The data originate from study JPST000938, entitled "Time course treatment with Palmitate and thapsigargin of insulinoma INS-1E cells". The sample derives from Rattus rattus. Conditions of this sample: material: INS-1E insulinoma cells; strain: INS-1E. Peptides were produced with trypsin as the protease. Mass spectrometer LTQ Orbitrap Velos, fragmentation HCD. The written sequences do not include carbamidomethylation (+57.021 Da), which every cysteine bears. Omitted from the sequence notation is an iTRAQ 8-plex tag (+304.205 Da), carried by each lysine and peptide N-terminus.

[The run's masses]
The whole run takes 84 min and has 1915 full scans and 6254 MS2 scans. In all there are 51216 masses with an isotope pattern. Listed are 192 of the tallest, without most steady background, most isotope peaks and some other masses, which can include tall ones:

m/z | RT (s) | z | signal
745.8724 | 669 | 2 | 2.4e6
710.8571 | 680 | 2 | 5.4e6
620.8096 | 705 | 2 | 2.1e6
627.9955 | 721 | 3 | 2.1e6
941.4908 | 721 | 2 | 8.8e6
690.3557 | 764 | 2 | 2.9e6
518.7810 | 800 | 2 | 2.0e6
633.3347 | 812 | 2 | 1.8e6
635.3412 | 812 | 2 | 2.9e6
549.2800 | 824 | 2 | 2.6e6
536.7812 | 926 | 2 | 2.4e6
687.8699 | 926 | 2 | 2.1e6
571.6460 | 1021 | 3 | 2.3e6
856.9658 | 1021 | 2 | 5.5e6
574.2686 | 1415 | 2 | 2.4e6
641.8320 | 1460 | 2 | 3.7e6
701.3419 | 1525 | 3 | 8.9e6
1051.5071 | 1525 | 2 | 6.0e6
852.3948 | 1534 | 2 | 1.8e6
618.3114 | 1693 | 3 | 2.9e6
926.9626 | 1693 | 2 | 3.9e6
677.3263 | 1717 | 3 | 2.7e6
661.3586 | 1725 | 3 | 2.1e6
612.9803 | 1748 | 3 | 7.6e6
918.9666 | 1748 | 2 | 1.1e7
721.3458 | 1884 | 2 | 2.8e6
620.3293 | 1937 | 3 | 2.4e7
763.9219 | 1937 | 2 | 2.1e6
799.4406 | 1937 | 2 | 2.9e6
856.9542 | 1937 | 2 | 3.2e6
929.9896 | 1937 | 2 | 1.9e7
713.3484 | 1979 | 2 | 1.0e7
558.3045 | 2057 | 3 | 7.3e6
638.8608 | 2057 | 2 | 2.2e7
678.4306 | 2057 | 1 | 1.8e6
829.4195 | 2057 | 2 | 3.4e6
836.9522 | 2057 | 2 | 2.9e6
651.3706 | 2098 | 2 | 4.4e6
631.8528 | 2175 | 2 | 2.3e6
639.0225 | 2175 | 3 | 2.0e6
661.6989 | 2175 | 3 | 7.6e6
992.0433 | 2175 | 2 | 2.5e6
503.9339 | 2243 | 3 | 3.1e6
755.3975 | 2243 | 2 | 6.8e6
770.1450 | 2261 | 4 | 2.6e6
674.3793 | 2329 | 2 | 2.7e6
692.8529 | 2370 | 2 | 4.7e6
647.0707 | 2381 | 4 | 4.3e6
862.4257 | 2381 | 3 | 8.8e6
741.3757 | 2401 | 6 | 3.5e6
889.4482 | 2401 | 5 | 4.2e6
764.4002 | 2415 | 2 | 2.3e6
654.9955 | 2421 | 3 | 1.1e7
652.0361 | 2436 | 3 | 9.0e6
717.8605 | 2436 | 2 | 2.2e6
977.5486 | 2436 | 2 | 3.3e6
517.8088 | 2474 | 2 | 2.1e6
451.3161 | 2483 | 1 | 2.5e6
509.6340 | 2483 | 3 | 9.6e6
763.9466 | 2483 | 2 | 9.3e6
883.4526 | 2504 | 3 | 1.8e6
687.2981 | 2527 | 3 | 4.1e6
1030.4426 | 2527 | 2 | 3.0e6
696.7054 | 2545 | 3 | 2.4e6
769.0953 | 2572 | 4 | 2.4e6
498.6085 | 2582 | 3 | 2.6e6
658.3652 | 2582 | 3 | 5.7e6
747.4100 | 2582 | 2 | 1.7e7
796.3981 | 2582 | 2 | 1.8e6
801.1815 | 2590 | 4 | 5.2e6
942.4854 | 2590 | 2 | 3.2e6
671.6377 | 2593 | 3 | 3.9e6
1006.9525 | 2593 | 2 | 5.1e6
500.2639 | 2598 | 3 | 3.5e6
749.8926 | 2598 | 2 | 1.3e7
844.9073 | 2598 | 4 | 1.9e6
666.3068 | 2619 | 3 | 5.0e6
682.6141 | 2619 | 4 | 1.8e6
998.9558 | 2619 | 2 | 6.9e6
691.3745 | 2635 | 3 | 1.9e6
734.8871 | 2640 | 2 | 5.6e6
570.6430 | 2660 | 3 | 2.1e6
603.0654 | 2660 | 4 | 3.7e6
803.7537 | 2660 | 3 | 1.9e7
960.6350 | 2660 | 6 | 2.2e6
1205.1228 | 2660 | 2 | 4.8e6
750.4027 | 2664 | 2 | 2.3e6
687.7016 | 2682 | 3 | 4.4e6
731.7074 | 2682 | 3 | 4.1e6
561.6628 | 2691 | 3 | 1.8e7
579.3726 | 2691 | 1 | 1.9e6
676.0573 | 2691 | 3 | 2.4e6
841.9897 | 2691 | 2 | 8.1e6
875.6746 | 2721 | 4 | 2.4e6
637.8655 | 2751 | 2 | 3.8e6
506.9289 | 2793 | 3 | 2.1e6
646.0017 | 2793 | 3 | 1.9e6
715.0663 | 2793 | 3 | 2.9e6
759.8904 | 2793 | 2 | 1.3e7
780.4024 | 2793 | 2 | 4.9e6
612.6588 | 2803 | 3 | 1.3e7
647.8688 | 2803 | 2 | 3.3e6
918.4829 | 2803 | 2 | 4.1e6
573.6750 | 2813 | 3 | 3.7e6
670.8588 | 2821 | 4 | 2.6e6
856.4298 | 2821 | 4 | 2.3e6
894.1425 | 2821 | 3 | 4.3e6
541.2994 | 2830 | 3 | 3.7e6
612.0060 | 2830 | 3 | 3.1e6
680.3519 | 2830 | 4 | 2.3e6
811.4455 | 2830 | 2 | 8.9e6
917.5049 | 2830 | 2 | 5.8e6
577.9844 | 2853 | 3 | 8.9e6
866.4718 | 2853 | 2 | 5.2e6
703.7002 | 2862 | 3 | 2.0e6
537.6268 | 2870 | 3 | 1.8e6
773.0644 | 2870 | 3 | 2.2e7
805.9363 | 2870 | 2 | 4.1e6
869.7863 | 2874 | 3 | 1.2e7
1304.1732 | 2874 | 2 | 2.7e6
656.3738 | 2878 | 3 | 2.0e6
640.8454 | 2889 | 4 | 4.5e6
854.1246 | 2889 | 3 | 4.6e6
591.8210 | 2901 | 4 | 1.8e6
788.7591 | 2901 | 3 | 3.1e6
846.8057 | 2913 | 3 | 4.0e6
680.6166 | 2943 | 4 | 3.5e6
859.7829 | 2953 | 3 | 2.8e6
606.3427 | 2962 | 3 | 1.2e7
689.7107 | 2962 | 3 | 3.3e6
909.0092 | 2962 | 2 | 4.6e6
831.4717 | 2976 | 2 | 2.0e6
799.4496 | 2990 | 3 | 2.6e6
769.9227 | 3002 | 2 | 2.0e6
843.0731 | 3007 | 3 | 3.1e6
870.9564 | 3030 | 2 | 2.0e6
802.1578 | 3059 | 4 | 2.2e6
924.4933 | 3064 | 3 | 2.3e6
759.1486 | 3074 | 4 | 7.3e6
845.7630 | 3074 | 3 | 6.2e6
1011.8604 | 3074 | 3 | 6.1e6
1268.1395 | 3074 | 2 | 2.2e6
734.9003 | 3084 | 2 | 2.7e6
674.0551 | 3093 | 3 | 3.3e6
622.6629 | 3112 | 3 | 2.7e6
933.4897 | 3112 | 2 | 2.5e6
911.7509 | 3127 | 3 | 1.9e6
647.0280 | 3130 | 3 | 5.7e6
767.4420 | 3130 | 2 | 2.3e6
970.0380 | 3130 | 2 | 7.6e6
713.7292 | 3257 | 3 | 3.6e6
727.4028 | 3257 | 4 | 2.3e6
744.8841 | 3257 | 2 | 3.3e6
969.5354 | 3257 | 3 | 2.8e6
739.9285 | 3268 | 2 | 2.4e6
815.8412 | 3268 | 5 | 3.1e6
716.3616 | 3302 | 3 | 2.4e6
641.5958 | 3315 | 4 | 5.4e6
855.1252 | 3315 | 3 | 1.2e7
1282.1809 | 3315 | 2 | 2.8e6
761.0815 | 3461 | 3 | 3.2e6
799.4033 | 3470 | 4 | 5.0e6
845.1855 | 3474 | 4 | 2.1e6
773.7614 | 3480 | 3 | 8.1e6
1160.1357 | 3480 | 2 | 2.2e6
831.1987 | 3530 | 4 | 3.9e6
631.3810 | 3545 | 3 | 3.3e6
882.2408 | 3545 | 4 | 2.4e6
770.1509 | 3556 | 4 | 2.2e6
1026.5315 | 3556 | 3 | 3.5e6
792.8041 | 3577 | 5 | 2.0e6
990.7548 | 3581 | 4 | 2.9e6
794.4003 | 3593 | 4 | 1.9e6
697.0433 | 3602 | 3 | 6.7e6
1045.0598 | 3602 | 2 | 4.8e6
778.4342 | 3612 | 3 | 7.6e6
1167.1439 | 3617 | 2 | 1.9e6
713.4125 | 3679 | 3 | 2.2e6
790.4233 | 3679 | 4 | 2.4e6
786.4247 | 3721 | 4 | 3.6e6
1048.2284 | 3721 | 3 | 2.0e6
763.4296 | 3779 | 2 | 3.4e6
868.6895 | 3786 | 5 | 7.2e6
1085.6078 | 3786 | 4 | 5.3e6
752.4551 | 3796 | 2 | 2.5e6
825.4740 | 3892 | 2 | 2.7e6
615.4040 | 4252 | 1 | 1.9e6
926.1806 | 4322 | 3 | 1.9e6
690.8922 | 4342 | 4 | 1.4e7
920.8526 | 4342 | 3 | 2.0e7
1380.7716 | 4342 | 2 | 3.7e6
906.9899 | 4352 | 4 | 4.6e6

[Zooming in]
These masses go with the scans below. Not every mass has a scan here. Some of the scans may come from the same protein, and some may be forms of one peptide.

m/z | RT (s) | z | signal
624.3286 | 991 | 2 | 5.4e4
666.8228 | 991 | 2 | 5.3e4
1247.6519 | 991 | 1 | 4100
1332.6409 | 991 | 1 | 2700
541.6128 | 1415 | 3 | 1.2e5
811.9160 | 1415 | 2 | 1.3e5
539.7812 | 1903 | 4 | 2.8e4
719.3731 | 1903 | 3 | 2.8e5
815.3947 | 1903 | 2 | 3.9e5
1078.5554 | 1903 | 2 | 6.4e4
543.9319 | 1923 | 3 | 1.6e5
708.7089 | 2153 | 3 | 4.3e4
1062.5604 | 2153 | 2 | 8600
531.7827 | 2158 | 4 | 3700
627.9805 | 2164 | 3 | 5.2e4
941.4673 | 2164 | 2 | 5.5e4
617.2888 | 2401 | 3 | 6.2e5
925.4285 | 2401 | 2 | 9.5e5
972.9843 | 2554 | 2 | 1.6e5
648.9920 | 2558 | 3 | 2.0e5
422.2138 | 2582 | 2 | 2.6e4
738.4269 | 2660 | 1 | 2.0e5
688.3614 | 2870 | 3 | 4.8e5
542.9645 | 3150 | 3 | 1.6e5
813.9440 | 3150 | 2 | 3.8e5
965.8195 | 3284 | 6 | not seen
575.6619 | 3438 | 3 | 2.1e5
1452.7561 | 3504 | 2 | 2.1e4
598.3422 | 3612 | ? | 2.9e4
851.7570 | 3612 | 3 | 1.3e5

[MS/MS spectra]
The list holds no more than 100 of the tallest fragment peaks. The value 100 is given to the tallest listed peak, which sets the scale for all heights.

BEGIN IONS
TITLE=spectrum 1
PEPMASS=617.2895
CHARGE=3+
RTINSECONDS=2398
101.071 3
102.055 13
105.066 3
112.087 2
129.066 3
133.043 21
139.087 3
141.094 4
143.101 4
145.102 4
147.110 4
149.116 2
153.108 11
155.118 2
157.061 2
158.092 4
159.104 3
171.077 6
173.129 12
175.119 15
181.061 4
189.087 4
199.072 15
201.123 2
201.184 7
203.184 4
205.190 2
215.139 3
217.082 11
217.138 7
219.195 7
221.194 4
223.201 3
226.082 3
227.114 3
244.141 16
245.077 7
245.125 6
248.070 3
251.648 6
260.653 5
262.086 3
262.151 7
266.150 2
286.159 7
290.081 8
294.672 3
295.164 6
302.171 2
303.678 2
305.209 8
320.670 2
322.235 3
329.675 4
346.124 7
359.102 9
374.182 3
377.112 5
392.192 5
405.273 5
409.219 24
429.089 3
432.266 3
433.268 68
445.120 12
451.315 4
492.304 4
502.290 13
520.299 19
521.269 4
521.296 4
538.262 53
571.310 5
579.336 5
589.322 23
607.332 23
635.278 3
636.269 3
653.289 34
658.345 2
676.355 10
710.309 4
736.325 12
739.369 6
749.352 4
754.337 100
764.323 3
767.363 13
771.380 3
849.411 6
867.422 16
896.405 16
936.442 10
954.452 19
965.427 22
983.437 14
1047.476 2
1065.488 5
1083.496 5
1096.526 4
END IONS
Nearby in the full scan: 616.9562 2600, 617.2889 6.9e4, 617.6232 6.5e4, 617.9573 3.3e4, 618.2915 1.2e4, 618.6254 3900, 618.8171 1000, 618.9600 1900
Labelled peaks: {"y1 +R": 175.119, "y2 +S": 262.151, "y3 +F": 409.219, "y4 +E": 538.262, "y5 +D": 653.289, "y6 +T": 754.337, "y7 +I": 867.422, "y8 +S": 954.452, "y9 +E": 1083.496, "b1 +Q": 433.268, "b2 +S": 520.299, "b3 +S": 607.332, "b4 +C": 767.363, "b5 +E": 896.405, "b6 +S": 983.437, "b7 +I": 1096.526, "y1-NH3": 158.092, "y2-H2O": 244.141, "y2-NH3": 245.125, "y3-NH3": 392.192, "y5-H2O": 635.278, "y5-NH3": 636.269, "y6-H2O": 736.325, "y7-H2O": 849.411, "y8-H2O": 936.442, "y9-H2O": 1065.488, "b2-H2O": 502.290, "b3-H2O": 589.322, "b4-H2O": 749.352, "b6-H2O": 965.427, "a1": 405.273, "a2": 492.304, "a3": 579.336, "a4": 739.369, "internal SI-CO": 173.129, "internal ES-CO": 189.087, "internal ES-H2O": 199.072, "internal SI": 201.123, "internal IT": 215.139, "internal ES": 217.082, "internal DE": 245.077, "internal SC": 248.070, "internal CE-CO": 262.086, "internal CE": 290.081, "internal SIT": 302.171, "internal TDE": 346.124, "internal SCE-H2O": 359.102, "internal SCE": 377.112, "imm(Q)": 101.071, "imm(E)": 102.055, "imm(R-NH3)": 112.087, "imm(C(cam))": 133.043, "tag ion": 305.209, "b2 M+1": 521.296}
Matches:
  QSSCESITDEFSR - 99%

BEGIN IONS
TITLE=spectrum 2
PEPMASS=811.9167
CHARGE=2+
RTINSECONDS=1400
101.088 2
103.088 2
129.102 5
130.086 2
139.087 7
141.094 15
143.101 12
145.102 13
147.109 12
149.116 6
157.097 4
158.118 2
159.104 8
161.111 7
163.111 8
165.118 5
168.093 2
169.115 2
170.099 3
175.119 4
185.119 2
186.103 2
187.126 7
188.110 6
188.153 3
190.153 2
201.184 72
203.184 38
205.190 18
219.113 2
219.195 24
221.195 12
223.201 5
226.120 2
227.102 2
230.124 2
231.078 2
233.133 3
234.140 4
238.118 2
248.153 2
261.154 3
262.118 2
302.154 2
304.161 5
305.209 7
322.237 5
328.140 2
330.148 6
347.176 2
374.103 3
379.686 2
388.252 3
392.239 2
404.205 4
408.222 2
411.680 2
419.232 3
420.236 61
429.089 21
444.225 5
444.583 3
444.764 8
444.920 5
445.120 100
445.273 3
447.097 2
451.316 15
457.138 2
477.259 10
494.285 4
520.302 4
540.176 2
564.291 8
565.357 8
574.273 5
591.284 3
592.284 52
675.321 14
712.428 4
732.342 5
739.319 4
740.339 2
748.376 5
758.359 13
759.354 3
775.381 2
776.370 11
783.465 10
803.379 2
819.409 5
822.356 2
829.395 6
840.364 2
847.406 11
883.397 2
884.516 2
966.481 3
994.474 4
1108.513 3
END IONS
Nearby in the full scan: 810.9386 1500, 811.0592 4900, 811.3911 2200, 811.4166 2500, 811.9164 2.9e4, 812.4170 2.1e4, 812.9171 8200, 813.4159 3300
Labelled peaks: {"y1 +K": 451.316, "y2 +N": 565.357, "y3 +F": 712.428, "y4 +A": 783.465, "y4(2+)": 392.239, "y5 +T": 884.516, "b1 +D": 420.236, "b2 +G": 477.259, "b3 +D": 592.284, "b4 +M(+15.99)": 739.319, "b5 +T": 840.364, "b3-H2O": 574.273, "b4-CH4SO": 675.321, "b5-CH4SO": 776.370, "b5-H2O": 822.356, "b6-CH4SO": 847.406, "b7-CH4SO": 994.474, "b8-CH4SO": 1108.513, "a3": 564.291, "tag ion": 305.209}
Matches:
  DGDM(+15.99)TAFNK - 99%

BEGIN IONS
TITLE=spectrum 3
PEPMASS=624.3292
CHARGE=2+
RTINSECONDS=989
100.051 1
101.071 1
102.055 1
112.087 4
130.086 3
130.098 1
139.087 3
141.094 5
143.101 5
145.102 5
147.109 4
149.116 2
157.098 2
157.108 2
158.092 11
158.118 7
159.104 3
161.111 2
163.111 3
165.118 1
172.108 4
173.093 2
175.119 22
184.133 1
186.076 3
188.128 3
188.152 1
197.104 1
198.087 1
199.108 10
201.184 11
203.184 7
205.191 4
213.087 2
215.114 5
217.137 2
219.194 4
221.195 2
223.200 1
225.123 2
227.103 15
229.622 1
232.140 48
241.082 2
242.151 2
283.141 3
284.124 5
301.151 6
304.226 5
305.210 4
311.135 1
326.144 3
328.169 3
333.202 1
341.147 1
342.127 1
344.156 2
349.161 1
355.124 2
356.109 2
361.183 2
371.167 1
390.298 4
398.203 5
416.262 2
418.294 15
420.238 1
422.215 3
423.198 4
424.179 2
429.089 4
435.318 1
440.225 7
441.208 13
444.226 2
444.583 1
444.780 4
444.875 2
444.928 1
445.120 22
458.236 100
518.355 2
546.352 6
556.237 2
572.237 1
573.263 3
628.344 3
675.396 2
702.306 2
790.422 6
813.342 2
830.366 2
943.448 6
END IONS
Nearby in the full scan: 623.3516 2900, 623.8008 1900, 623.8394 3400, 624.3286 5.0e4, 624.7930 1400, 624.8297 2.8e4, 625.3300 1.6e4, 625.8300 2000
Labelled peaks: {"y1 +R": 175.119, "y2 +G": 232.140, "y3 +E": 361.183, "y4 +P": 458.236, "y4(2+)": 229.622, "y5 +D": 573.263, "y6 +E": 702.306, "y7 +Q": 830.366, "b1 +L": 418.294, "b2 +Q": 546.352, "b3 +E": 675.396, "b4 +D": 790.422, "y1-H2O": 157.108, "y1-NH3": 158.092, "y2-NH3": 215.114, "y3-NH3": 344.156, "y4-H2O": 440.225, "y4-NH3": 441.208, "y5-NH3": 556.237, "y7-NH3": 813.342, "a1": 390.298, "a2": 518.355, "internal PE-CO": 199.108, "internal DP": 213.087, "internal PE": 227.103, "internal PEG": 284.124, "internal EDP": 342.127, "imm(Q)": 101.071, "imm(E)": 102.055, "imm(R-NH3)": 112.087, "tag ion": 305.210}
Matches:
  LQEDPEGR - 99%

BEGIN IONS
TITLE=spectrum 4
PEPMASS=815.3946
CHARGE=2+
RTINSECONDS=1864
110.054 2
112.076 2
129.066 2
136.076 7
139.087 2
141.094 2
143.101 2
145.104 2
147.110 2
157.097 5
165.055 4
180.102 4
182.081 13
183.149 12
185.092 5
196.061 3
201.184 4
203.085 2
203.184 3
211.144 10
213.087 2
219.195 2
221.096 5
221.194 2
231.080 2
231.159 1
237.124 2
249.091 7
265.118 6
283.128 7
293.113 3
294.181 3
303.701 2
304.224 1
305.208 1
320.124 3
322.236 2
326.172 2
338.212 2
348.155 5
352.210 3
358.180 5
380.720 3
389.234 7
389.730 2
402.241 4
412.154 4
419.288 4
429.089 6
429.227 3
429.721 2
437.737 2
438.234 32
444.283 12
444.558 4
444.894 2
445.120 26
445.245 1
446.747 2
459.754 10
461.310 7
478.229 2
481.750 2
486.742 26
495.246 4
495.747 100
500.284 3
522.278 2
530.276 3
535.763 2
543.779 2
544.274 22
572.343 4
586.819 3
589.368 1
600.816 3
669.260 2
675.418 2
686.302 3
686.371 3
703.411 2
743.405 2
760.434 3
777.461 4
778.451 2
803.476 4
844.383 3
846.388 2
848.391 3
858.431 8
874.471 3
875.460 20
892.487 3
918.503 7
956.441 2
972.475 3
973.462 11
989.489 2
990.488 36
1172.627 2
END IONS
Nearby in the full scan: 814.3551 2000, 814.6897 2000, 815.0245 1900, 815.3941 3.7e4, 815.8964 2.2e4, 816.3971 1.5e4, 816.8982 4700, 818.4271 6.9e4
Labelled peaks: {"y1 +Y": 182.081, "y2 +T": 283.128, "b1 +R": 461.310, "b2 +Q": 589.368, "b3 +N": 703.411, "b4 +G": 760.434, "b5 +D": 875.460, "b5(2+)": 438.234, "b6 +D": 990.488, "b6(2+)": 495.747, "b7(2+) +P": 544.274, "b8(2+) +L": 600.816, "y2-H2O": 265.118, "y3-H2O": 412.154, "b2-NH3": 572.343, "b4-NH3": 743.405, "b5-NH3": 858.431, "b5-H2O(2+)": 429.227, "b5-NH3(2+)": 429.721, "b6-H2O": 972.475, "b6-NH3": 973.462, "b6-H2O(2+)": 486.742, "b7-NH3(2+)": 535.763, "a3": 675.418, "internal PL-CO": 183.149, "internal DP-CO": 185.092, "internal PL": 211.144, "internal DP": 213.087, "internal M(+15.99)T-CO": 221.096, "internal M(+15.99)T-H2O": 231.080, "internal M(+15.99)T": 249.091, "internal DPL": 326.172, "internal PLM(+15.99)": 358.180, "imm(Y)": 136.076, "tag ion": 305.208}
Matches:
  RQNGDDPLM(+15.99)TY - 99%

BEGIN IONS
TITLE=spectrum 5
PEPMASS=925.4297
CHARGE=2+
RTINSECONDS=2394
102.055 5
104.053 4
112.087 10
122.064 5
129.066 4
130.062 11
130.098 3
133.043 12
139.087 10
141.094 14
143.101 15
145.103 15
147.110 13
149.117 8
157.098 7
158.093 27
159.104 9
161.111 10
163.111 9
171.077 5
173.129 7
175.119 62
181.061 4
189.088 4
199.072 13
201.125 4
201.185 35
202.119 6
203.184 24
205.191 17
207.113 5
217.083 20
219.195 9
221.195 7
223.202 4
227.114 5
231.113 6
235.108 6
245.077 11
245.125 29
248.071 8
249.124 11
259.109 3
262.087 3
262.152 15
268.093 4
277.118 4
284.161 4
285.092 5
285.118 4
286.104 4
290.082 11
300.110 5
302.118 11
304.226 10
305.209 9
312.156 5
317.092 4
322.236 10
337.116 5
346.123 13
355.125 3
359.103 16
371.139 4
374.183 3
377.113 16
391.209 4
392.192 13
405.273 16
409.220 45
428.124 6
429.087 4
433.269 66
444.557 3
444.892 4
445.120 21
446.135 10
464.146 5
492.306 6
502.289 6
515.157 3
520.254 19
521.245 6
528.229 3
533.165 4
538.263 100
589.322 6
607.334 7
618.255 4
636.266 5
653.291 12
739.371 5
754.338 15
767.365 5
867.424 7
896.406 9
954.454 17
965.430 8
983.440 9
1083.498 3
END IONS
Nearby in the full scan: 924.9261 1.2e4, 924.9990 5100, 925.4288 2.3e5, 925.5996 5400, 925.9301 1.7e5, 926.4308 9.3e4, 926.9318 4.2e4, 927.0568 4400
The same neutral mass as scan 1, at another charge and at about the same time. Shared peaks include scan 1's y2, y3, y4, y5, y6, y7, y8 and y9.
Labelled peaks: {"y1 +R": 175.119, "y2 +S": 262.152, "y3 +F": 409.220, "y4 +E": 538.263, "y5 +D": 653.291, "y6 +T": 754.338, "y7 +I": 867.424, "y8 +S": 954.454, "y9 +E": 1083.498, "b1 +Q": 433.269, "b3 +SS": 607.334, "b4 +C": 767.365, "b5 +E": 896.406, "b6 +S": 983.440, "y1-NH3": 158.093, "y2-NH3": 245.125, "y3-H2O": 391.209, "y3-NH3": 392.192, "y4-H2O": 520.254, "y5-NH3": 636.266, "b2-H2O": 502.289, "b3-H2O": 589.322, "b6-H2O": 965.430, "a1": 405.273, "a2": 492.306, "a4": 739.371, "internal SI-CO": 173.129, "internal ES-CO": 189.088, "internal ES-H2O": 199.072, "internal SI": 201.125, "internal FS-CO": 207.113, "internal ES": 217.083, "internal FS": 235.108, "internal DE": 245.077, "internal SC": 248.071, "internal EF-CO": 249.124, "internal EF-H2O": 259.109, "internal CE-CO": 262.087, "internal EF": 277.118, "internal CE": 290.082, "internal TDE": 346.123, "internal SCE-H2O": 359.103, "internal SCE": 377.113, "internal SSCE": 464.146, "imm(E)": 102.055, "imm(R-NH3)": 112.087, "imm(C(cam))": 133.043, "tag ion": 305.209}
Matches:
  QSSCESITDEFSR - 99%

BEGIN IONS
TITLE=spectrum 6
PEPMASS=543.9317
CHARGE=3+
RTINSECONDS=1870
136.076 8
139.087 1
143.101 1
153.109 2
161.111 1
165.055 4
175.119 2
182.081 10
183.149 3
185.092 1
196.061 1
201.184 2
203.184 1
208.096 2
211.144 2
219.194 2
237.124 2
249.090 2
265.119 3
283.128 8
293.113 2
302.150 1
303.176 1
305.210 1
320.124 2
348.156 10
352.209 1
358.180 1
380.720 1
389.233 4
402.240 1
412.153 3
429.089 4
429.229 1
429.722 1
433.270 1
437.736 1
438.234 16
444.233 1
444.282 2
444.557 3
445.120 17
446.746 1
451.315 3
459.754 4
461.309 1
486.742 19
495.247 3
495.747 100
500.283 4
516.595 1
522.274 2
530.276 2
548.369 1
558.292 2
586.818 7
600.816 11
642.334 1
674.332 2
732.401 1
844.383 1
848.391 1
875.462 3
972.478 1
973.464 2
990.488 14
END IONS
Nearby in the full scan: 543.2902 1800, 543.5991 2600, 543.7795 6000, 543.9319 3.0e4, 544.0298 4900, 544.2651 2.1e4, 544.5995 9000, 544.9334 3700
The same neutral mass as scan 4, in a different charge state and at about the same time. Recurring here: that scan's b1, b5, b5(2+), b6, b6(2+), b8(2+), y1 and y2.
Labelled peaks: {"y1 +Y": 182.081, "y2 +T": 283.128, "b1 +R": 461.309, "b3(2+) +QN": 352.209, "b4(2+) +G": 380.720, "b5 +D": 875.462, "b5(2+)": 438.234, "b6 +D": 990.488, "b6(2+)": 495.747, "b8(2+) +PL": 600.816, "b9(2+) +M(+15.99)": 674.332, "y2-H2O": 265.119, "y3-H2O": 412.153, "b5-H2O(2+)": 429.229, "b5-NH3(2+)": 429.722, "b6-H2O": 972.478, "b6-NH3": 973.464, "b6-H2O(2+)": 486.742, "internal PL-CO": 183.149, "internal PL": 211.144, "internal M(+15.99)T": 249.090, "internal PLM(+15.99)": 358.180, "imm(Y)": 136.076, "tag ion": 305.210}
Matches:
  RQNGDDPLM(+15.99)TY - 99%

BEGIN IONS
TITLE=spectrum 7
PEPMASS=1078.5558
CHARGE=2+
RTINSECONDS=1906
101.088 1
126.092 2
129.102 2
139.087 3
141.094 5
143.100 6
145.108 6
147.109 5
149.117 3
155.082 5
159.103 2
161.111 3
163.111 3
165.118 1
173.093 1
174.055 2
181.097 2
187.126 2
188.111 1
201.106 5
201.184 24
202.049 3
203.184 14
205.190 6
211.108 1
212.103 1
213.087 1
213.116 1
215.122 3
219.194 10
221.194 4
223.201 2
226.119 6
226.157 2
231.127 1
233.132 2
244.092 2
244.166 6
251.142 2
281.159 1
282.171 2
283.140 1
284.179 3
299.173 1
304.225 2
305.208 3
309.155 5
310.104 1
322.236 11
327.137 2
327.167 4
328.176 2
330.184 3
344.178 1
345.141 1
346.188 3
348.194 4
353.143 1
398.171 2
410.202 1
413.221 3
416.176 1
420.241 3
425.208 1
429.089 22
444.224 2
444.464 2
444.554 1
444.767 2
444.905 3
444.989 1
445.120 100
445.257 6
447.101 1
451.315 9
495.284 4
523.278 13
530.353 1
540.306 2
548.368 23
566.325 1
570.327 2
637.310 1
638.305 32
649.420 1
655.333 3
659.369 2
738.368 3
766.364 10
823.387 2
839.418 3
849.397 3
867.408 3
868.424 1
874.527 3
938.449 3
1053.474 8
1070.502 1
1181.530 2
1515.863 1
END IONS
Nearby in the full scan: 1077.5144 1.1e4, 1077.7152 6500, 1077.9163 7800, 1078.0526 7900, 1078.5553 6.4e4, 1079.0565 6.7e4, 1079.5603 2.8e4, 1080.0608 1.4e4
Labelled peaks: {"y1 +K": 451.315, "y2 +P": 548.368, "y3 +T": 649.420, "y6 +PGA": 874.527, "b1 +W(+31.99)": 523.278, "b2 +D": 638.305, "b3 +Q": 766.364, "b4 +T": 867.408, "b5 +A": 938.449, "b6 +D": 1053.474, "b7 +Q": 1181.530, "y2-H2O": 530.353, "b4-H2O": 849.397, "a1": 495.284, "a3": 738.368, "a4": 839.418, "internal PGA": 226.119, "internal QTP-H2O": 309.155, "internal QTP": 327.167, "internal DQT": 345.141, "internal DQTA": 416.176, "tag ion": 305.208, "b4 M+1": 868.424}
Matches:
  W(+31.99)DQTADQTPGATPK - 90%

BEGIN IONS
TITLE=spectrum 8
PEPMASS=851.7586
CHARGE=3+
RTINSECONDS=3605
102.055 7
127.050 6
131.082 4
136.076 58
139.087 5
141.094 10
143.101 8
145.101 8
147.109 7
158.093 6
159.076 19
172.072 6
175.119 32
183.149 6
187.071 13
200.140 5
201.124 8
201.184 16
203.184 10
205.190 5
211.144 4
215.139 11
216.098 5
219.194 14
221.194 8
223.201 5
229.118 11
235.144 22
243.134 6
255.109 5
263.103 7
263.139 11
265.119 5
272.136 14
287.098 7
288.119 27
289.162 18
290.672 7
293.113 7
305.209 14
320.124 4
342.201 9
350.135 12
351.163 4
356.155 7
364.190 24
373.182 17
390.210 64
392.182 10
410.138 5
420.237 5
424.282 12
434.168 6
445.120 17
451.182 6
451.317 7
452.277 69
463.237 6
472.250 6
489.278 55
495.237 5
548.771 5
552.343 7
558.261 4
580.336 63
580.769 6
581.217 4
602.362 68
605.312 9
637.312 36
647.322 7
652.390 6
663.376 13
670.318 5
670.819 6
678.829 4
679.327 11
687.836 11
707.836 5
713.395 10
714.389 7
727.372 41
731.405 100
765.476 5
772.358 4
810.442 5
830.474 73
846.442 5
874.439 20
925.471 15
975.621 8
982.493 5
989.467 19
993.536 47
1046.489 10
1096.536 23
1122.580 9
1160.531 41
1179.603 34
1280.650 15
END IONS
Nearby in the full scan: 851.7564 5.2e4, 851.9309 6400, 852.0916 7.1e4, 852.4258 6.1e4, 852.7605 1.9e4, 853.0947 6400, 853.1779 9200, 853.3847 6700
Labelled peaks: {"y1 +R": 175.119, "y2 +N": 289.162, "y3 +T": 390.210, "y4 +V": 489.278, "y5 +L": 602.362, "y6 +E": 731.405, "y7 +V": 830.474, "y8 +Y": 993.536, "y9 +E": 1122.580, "y10 +G": 1179.603, "y11 +T": 1280.650, "b1 +F": 452.277, "b2 +Q": 580.336, "b3 +M(+15.99)": 727.372, "b4 +F": 874.439, "b5 +D": 989.467, "b6 +G": 1046.489, "b7 +N": 1160.531, "y1-NH3": 158.093, "y2-NH3": 272.136, "y3-NH3": 373.182, "y4-NH3": 472.250, "y6-H2O": 713.395, "b3-CH4SO": 663.376, "b4-CH4SO": 810.442, "b5-CH4SO": 925.471, "b6-CH4SO": 982.493, "b7-CH4SO": 1096.536, "a1": 424.282, "a2": 552.343, "a4": 846.442, "internal TG-CO": 131.082, "internal TG": 159.076, "internal GN": 172.072, "internal GE": 187.071, "internal VT": 201.124, "internal IT": 215.139, "internal TN": 216.098, "internal VE": 229.118, "internal YV-CO": 235.144, "internal EL": 243.134, "internal FD": 263.103, "internal YV": 263.139, "internal EY-CO": 265.119, "internal DGN": 287.098, "internal TGE": 288.119, "internal EY": 293.113, "internal FDG": 320.124, "internal VEL": 342.201, "internal GEY": 350.135, "internal EYV": 392.182, "internal M(+15.99)FD": 410.138, "internal FDGN": 434.168, "internal TGEY": 451.182, "imm(E)": 102.055, "imm(Y)": 136.076, "tag ion": 305.209, "y6-H2O M+1": 714.389}
Matches:
  FQM(+15.99)FDGNITGEYVELVTNR - 99%

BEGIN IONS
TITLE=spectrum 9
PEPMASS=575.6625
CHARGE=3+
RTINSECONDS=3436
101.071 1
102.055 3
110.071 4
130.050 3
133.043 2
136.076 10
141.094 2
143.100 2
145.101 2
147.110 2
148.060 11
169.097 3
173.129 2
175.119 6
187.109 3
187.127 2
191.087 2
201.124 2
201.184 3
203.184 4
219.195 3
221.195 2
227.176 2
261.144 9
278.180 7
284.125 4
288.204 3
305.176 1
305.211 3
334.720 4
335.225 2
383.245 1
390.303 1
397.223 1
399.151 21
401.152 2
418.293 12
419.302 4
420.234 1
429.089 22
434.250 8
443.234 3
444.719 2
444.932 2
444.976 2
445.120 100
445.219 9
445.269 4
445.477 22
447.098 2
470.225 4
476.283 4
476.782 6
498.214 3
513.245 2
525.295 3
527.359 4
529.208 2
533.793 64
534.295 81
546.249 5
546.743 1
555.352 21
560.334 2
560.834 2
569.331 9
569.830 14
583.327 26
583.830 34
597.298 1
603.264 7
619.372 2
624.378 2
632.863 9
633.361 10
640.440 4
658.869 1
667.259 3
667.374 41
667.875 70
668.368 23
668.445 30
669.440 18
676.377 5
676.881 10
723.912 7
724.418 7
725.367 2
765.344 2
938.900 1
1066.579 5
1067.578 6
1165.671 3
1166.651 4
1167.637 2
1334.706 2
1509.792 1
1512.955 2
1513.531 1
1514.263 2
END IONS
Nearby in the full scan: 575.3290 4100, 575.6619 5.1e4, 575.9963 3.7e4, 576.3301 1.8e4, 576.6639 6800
Labelled peaks: {"y1 +E": 148.060, "y2 +I": 261.144, "y5 +VSI": 560.334, "b1 +L": 418.293, "b2 +H": 555.352, "b2(2+)": 278.180, "b3 +L": 668.445, "b3(2+)": 334.720, "b4(2+) +P": 383.245, "b6(2+) +AD": 476.283, "b7 +D": 1066.579, "b7(2+)": 533.793, "b8 +V": 1165.671, "b8(2+)": 583.327, "b9(2+) +V": 632.863, "b10(2+) +S": 676.377, "y1-H2O": 130.050, "b10-H2O(2+)": 667.374, "b11-H2O(2+)": 723.912, "a1": 390.303, "a2": 527.359, "a3": 640.440, "internal PAD": 284.125, "internal PADD": 399.151, "internal PADDV": 498.214, "imm(E)": 102.055, "imm(H)": 110.071, "tag ion": 305.211, "b3(2+) M+1": 335.225, "b1 M+1": 419.302, "b7(2+) M+1": 534.295, "b8(2+) M+1": 583.830, "b9(2+) M+1": 633.361, "b3 M+1": 669.440, "b11-H2O(2+) M+1": 724.418, "b7 M+1": 1067.578}
Matches:
  LHLPADDVVSIIE - 99%

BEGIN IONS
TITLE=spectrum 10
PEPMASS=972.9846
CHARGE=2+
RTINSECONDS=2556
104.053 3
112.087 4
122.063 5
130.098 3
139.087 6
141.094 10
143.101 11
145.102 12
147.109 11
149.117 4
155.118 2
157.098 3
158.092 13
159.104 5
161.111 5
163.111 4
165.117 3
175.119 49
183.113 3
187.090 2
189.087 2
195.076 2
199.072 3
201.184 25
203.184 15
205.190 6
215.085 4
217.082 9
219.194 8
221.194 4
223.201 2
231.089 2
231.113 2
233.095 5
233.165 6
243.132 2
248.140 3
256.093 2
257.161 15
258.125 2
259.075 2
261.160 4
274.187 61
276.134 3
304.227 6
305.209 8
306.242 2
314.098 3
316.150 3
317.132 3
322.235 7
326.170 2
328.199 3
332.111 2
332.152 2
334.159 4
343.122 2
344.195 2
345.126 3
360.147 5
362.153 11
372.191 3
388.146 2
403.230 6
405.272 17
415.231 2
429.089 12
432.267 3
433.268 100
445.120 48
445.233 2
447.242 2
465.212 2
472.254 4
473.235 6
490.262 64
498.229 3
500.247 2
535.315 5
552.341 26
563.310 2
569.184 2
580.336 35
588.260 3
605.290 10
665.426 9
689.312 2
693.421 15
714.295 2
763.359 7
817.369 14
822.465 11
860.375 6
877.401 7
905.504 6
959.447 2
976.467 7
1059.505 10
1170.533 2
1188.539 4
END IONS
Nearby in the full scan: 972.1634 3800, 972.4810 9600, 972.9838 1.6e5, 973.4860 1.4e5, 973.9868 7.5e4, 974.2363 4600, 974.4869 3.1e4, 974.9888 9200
Labelled peaks: {"y1 +R": 175.119, "y2 +V": 274.187, "y3 +E": 403.230, "y4 +S": 490.262, "y5 +D": 605.290, "y7 +GT": 763.359, "y8 +N": 877.401, "y9 +V": 976.467, "b1 +Q": 433.268, "b2 +F": 580.336, "b3 +I": 693.421, "b4 +E": 822.465, "y1-NH3": 158.092, "y2-NH3": 257.161, "y4-H2O": 472.254, "y4-NH3": 473.235, "y5-NH3": 588.260, "y6-NH3": 689.312, "y8-NH3": 860.375, "y9-NH3": 959.447, "y10-CH4SO": 1059.505, "y11-CH4SO": 1188.539, "b2-NH3": 563.310, "b5-CH4SO": 905.504, "a1": 405.272, "a2": 552.341, "a3": 665.426, "internal TD-CO": 189.087, "internal TD-H2O": 199.072, "internal TD": 217.082, "internal FI-CO": 233.165, "internal IE": 243.132, "internal FI": 261.160, "internal DSE-H2O": 314.098, "internal SEV": 316.150, "internal DSE": 332.111, "internal VNGT": 372.191, "internal NGTD": 388.146, "imm(M)": 104.053, "imm(R-NH3)": 112.087, "tag ion": 305.209}
Matches:
  QFIEM(+15.99)VNGTDSEVR - 99%

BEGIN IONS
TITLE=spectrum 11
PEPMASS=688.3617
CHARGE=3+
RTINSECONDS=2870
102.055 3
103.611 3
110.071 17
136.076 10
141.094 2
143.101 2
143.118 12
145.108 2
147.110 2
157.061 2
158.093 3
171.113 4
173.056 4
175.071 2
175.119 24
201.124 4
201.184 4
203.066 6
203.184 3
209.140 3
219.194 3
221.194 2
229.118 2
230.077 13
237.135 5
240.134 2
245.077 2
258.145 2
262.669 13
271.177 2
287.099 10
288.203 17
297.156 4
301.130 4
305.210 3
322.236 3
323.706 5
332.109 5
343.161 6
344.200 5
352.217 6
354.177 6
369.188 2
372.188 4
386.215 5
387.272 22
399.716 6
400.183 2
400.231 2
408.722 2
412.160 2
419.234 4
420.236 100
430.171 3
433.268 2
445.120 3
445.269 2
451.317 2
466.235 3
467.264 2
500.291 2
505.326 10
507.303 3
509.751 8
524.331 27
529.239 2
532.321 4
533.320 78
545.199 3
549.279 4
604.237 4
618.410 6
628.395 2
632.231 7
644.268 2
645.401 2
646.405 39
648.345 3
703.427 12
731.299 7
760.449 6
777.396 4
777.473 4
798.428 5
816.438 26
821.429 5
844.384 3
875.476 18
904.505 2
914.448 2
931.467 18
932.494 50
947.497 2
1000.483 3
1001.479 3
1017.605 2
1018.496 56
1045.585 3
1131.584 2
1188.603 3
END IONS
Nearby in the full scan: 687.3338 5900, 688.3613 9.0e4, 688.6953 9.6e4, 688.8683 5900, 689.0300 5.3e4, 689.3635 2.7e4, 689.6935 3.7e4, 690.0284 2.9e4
Labelled peaks: none made
Matches: no reliable match

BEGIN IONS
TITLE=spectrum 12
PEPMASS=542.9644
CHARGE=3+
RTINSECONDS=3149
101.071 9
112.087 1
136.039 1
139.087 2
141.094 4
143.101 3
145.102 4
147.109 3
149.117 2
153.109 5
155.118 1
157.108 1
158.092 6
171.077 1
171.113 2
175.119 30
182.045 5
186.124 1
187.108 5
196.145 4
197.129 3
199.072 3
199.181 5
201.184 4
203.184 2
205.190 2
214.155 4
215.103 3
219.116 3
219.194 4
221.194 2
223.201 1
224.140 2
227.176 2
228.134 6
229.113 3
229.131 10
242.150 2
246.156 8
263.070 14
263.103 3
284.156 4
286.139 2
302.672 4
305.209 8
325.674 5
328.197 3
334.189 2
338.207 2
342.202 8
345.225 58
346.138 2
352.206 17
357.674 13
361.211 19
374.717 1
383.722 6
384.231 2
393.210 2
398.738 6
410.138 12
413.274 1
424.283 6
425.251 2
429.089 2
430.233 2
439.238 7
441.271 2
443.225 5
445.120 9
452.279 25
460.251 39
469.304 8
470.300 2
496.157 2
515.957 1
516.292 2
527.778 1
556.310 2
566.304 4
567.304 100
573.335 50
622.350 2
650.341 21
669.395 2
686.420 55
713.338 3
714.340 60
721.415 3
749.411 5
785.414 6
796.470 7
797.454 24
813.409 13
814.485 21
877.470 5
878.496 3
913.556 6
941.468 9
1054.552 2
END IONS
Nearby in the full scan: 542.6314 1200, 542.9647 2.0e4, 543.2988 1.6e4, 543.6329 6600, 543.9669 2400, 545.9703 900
Labelled peaks: {"y1 +R": 175.119, "y2 +A": 246.156, "y3 +V": 345.225, "y4 +D": 460.251, "y5 +I": 573.335, "y6 +L": 686.420, "y7 +Q": 814.485, "y8 +V": 913.556, "b1 +F": 452.279, "b2 +D": 567.304, "b3 +M(+15.99)": 714.340, "b4 +V": 813.409, "b5 +Q": 941.468, "b6 +L": 1054.552, "y1-H2O": 157.108, "y1-NH3": 158.092, "y2-NH3": 229.131, "y3-NH3": 328.197, "y4-NH3": 443.225, "y5-NH3": 556.310, "y6-NH3": 669.395, "y7-H2O": 796.470, "y7-NH3": 797.454, "y7-H2O(2+)": 398.738, "b3-CH4SO": 650.341, "b4-CH4SO": 749.411, "b5-CH4SO": 877.470, "a1": 424.283, "a4": 785.414, "internal VA": 171.113, "internal DV-CO": 187.108, "internal LI-CO": 199.181, "internal QL-CO": 214.155, "internal DV": 215.103, "internal LI": 227.176, "internal VQ": 228.134, "internal QL": 242.150, "internal DM(+15.99)": 263.070, "internal DVA": 286.139, "internal LID": 342.202, "internal LIDV": 441.271, "imm(Q)": 101.071, "imm(R-NH3)": 112.087, "tag ion": 305.209}
Matches:
  FDM(+15.99)VQLIDVAR - 99%

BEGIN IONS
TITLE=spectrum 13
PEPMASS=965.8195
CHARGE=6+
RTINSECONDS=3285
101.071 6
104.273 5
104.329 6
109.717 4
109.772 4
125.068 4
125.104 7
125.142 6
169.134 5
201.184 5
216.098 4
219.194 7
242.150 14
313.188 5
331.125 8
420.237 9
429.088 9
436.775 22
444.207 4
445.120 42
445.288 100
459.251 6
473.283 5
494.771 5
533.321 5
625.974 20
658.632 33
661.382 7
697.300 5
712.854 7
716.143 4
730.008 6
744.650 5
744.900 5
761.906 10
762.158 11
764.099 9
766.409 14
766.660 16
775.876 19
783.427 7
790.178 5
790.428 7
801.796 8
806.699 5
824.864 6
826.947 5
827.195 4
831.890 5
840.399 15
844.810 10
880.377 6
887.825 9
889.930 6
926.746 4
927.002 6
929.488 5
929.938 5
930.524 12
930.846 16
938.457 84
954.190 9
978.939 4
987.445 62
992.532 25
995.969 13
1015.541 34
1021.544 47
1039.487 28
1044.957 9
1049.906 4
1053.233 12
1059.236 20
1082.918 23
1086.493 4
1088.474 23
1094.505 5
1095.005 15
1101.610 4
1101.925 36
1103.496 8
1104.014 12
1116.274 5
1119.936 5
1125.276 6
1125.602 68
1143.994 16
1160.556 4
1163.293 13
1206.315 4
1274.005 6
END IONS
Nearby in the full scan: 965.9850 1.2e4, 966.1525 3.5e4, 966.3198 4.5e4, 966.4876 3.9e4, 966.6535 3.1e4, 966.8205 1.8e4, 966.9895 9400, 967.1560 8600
Labelled peaks: none made
Matches: no confident match

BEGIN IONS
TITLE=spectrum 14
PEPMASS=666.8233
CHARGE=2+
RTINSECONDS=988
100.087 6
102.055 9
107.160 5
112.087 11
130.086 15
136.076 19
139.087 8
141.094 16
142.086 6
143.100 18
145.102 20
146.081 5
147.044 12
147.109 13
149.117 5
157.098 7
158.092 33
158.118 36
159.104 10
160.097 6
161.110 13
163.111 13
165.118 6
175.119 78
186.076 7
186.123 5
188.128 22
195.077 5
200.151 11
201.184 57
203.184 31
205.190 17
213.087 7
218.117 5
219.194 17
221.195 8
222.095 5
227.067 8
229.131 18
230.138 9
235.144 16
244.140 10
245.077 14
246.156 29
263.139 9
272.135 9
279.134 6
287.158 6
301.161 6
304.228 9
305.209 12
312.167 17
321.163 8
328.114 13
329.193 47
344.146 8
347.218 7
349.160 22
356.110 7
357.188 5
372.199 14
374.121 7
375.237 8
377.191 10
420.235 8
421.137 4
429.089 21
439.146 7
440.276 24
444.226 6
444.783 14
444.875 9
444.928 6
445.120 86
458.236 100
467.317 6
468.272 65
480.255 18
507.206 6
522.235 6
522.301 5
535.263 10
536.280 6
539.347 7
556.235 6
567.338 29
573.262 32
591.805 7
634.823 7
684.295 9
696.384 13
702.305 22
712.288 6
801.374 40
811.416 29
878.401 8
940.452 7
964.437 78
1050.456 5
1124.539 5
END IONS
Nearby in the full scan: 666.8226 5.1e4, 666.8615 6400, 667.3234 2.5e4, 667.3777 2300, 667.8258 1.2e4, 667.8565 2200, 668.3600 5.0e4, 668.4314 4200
Labelled peaks: {"y1 +R": 175.119, "y2 +A": 246.156, "y4 +EM(+15.99)": 522.235, "b1 +Y": 468.272, "b2 +V": 567.338, "b3 +E": 696.384, "b4 +D": 811.416, "b5 +E": 940.452, "y1-NH3": 158.092, "y2-NH3": 229.131, "y3-CH4SO": 329.193, "y4-CH4SO": 458.236, "y5-CH4SO": 573.262, "y6-CH4SO": 702.305, "y7-CH4SO": 801.374, "a1": 440.276, "a2": 539.347, "parent-CH4SO(2+)": 634.823, "internal VED": 344.146, "internal EDE-H2O": 356.110, "internal EDE": 374.121, "imm(E)": 102.055, "imm(R-NH3)": 112.087, "imm(Y)": 136.076, "tag ion": 305.209}
Matches:
  YVEDEM(+15.99)AR - 99%

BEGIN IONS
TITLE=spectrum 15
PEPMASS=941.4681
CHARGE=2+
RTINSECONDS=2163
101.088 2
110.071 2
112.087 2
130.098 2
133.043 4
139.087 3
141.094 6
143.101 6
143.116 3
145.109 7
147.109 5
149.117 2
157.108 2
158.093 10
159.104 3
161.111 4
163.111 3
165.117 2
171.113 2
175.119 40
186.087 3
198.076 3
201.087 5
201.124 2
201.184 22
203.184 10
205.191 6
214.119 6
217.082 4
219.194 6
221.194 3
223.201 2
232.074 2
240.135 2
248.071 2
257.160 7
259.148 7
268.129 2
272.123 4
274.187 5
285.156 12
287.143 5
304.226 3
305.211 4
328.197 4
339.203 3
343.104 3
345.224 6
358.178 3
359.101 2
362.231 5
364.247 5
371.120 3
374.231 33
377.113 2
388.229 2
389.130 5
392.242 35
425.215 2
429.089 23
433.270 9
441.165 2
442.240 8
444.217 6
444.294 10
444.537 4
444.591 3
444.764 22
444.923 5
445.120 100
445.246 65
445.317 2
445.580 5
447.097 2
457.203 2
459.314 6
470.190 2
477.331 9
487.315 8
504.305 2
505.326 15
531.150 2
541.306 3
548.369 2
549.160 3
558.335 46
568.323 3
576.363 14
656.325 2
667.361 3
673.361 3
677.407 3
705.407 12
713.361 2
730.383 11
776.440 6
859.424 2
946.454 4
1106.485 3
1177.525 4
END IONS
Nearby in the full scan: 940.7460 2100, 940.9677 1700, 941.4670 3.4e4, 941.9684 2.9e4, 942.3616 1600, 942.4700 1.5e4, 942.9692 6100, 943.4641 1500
Labelled peaks: {"y1 +R": 175.119, "y2 +V": 274.187, "y3 +A": 345.224, "y5 +VN": 558.335, "y6 +D": 673.361, "y7 +G": 730.383, "y8 +E": 859.424, "y9 +S": 946.454, "y10 +C": 1106.485, "y11 +A": 1177.525, "b1 +S": 392.242, "b2 +L": 505.326, "b3 +A": 576.363, "b4 +E": 705.407, "b5 +A": 776.440, "y1-H2O": 157.108, "y1-NH3": 158.093, "y2-NH3": 257.160, "y3-NH3": 328.197, "y4-NH3": 442.240, "y5-NH3": 541.306, "y7-NH3": 713.361, "b2-H2O": 487.315, "a1": 364.247, "a2": 477.331, "a3": 548.369, "a4": 677.407, "internal AEA": 272.123, "internal VNA": 285.156, "internal CSE-H2O": 359.101, "internal CSE": 377.113, "internal SEGD": 389.130, "imm(R-NH3)": 112.087, "imm(C(cam))": 133.043, "tag ion": 305.211}
Matches:
  SLAEACSEGDVNAVR - 99%

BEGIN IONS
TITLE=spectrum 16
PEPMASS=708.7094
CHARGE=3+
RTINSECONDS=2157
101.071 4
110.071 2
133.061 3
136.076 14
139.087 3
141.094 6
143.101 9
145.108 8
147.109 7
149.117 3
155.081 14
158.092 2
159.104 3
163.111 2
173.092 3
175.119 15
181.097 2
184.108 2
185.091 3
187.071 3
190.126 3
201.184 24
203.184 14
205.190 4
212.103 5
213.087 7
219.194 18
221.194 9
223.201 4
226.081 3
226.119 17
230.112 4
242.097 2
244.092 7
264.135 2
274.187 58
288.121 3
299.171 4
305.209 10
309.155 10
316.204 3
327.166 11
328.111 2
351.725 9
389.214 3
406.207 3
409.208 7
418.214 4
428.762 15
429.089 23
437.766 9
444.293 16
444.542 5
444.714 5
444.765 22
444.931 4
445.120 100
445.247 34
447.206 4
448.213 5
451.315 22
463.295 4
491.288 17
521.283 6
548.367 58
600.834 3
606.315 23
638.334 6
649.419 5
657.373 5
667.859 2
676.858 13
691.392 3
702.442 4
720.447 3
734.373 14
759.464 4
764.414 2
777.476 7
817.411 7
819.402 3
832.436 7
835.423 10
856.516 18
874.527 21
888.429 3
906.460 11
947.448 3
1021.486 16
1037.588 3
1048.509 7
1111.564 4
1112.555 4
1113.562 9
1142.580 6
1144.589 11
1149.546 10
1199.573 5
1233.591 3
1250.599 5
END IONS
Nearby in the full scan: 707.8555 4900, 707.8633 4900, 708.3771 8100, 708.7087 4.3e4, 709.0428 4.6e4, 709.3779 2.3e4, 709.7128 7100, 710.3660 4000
Relative to scan 7, this peptide measures about 31.99 Da lighter. Shared peaks include scan 7's y1, y2, y3 and y6. Shifted by that mass: that scan's b1 to 491.288, b2 to 606.315, b3 to 734.373, b4 to 835.423, b5 to 906.460.
Labelled peaks: {"y1 +K": 451.315, "y2 +P": 548.367, "y3 +T": 649.419, "y4 +A": 720.447, "y5 +G": 777.476, "y6 +P": 874.527, "y6(2+)": 437.766, "y13(2+)": 817.411, "b1 +W": 491.288, "b2 +D": 606.315, "b3 +Q": 734.373, "b4 +T": 835.423, "b5 +A": 906.460, "b6 +D": 1021.486, "b7 +Q": 1149.546, "b8 +T": 1250.599, "y3-H2O(2+)": 316.204, "y4-H2O": 702.442, "y4-H2O(2+)": 351.725, "y5-H2O": 759.464, "y6-H2O": 856.516, "y6-H2O(2+)": 428.762, "y9-H2O(2+)": 600.834, "a1": 463.295, "internal GAT-H2O": 212.103, "internal PGA": 226.119, "internal GAT": 230.112, "internal TAD": 288.121, "internal QTP-H2O": 309.155, "internal QTP": 327.166, "imm(Q)": 101.071, "tag ion": 305.209}
Matches:
  WDQTADQTPGATPK - 99%

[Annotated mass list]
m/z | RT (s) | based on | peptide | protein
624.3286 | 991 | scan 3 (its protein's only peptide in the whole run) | LQEDPEGR | Ttf1 (rests on one peptide)
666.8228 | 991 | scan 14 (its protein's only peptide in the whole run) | YVEDEM(+15.99)AR | Smchd1 (rests on one peptide)
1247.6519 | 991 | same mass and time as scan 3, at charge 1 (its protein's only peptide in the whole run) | LQEDPEGR | Ttf1 (rests on one peptide)
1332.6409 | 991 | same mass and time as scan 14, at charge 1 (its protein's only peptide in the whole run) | YVEDEM(+15.99)AR | Smchd1 (rests on one peptide)
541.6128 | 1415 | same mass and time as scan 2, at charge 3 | DGDM(+15.99)TAFNK | Eif4enif1
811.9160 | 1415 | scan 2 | DGDM(+15.99)TAFNK | Eif4enif1
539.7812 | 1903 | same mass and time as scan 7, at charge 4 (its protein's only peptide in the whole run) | W(+31.99)DQTADQTPGATPK | Sf3b1 (rests on one peptide)
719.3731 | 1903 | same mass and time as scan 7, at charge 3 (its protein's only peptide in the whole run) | W(+31.99)DQTADQTPGATPK | Sf3b1 (rests on one peptide)
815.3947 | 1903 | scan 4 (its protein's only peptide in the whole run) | RQNGDDPLM(+15.99)TY | Lmna (rests on one peptide)
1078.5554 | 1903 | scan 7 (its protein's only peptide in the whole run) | W(+31.99)DQTADQTPGATPK | Sf3b1 (rests on one peptide)
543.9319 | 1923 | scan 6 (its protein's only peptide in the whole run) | RQNGDDPLM(+15.99)TY | Lmna (rests on one peptide)
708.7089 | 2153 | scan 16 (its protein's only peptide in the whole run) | WDQTADQTPGATPK | Sf3b1 (rests on one peptide)
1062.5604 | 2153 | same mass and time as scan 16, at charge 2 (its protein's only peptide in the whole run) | WDQTADQTPGATPK | Sf3b1 (rests on one peptide)
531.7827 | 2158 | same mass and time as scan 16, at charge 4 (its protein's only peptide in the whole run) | WDQTADQTPGATPK | Sf3b1 (rests on one peptide)
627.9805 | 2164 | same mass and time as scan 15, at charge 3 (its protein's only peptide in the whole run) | SLAEACSEGDVNAVR | Ankrd17 (rests on one peptide)
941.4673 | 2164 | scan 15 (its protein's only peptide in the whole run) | SLAEACSEGDVNAVR | Ankrd17 (rests on one peptide)
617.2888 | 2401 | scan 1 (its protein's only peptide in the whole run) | QSSCESITDEFSR | Sphkap (rests on one peptide)
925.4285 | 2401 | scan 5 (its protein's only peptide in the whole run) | QSSCESITDEFSR | Sphkap (rests on one peptide)
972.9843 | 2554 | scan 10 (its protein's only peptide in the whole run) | QFIEM(+15.99)VNGTDSEVR | Ranbp9 (rests on one peptide)
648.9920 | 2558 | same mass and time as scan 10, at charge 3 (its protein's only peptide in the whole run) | QFIEM(+15.99)VNGTDSEVR | Ranbp9 (rests on one peptide)
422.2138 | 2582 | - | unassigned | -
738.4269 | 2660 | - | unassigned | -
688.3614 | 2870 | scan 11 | unassigned | -
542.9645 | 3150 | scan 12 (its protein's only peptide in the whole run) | FDM(+15.99)VQLIDVAR | Araf (rests on one peptide)
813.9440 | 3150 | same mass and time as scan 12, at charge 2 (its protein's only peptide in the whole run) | FDM(+15.99)VQLIDVAR | Araf (rests on one peptide)
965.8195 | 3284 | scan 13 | unassigned | -
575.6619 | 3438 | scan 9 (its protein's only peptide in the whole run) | LHLPADDVVSIIE | Vgf (rests on one peptide)
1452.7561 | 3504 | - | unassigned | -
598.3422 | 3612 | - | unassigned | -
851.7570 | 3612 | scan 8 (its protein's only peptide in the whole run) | FQM(+15.99)FDGNITGEYVELVTNR | Ahsa2 (rests on one peptide)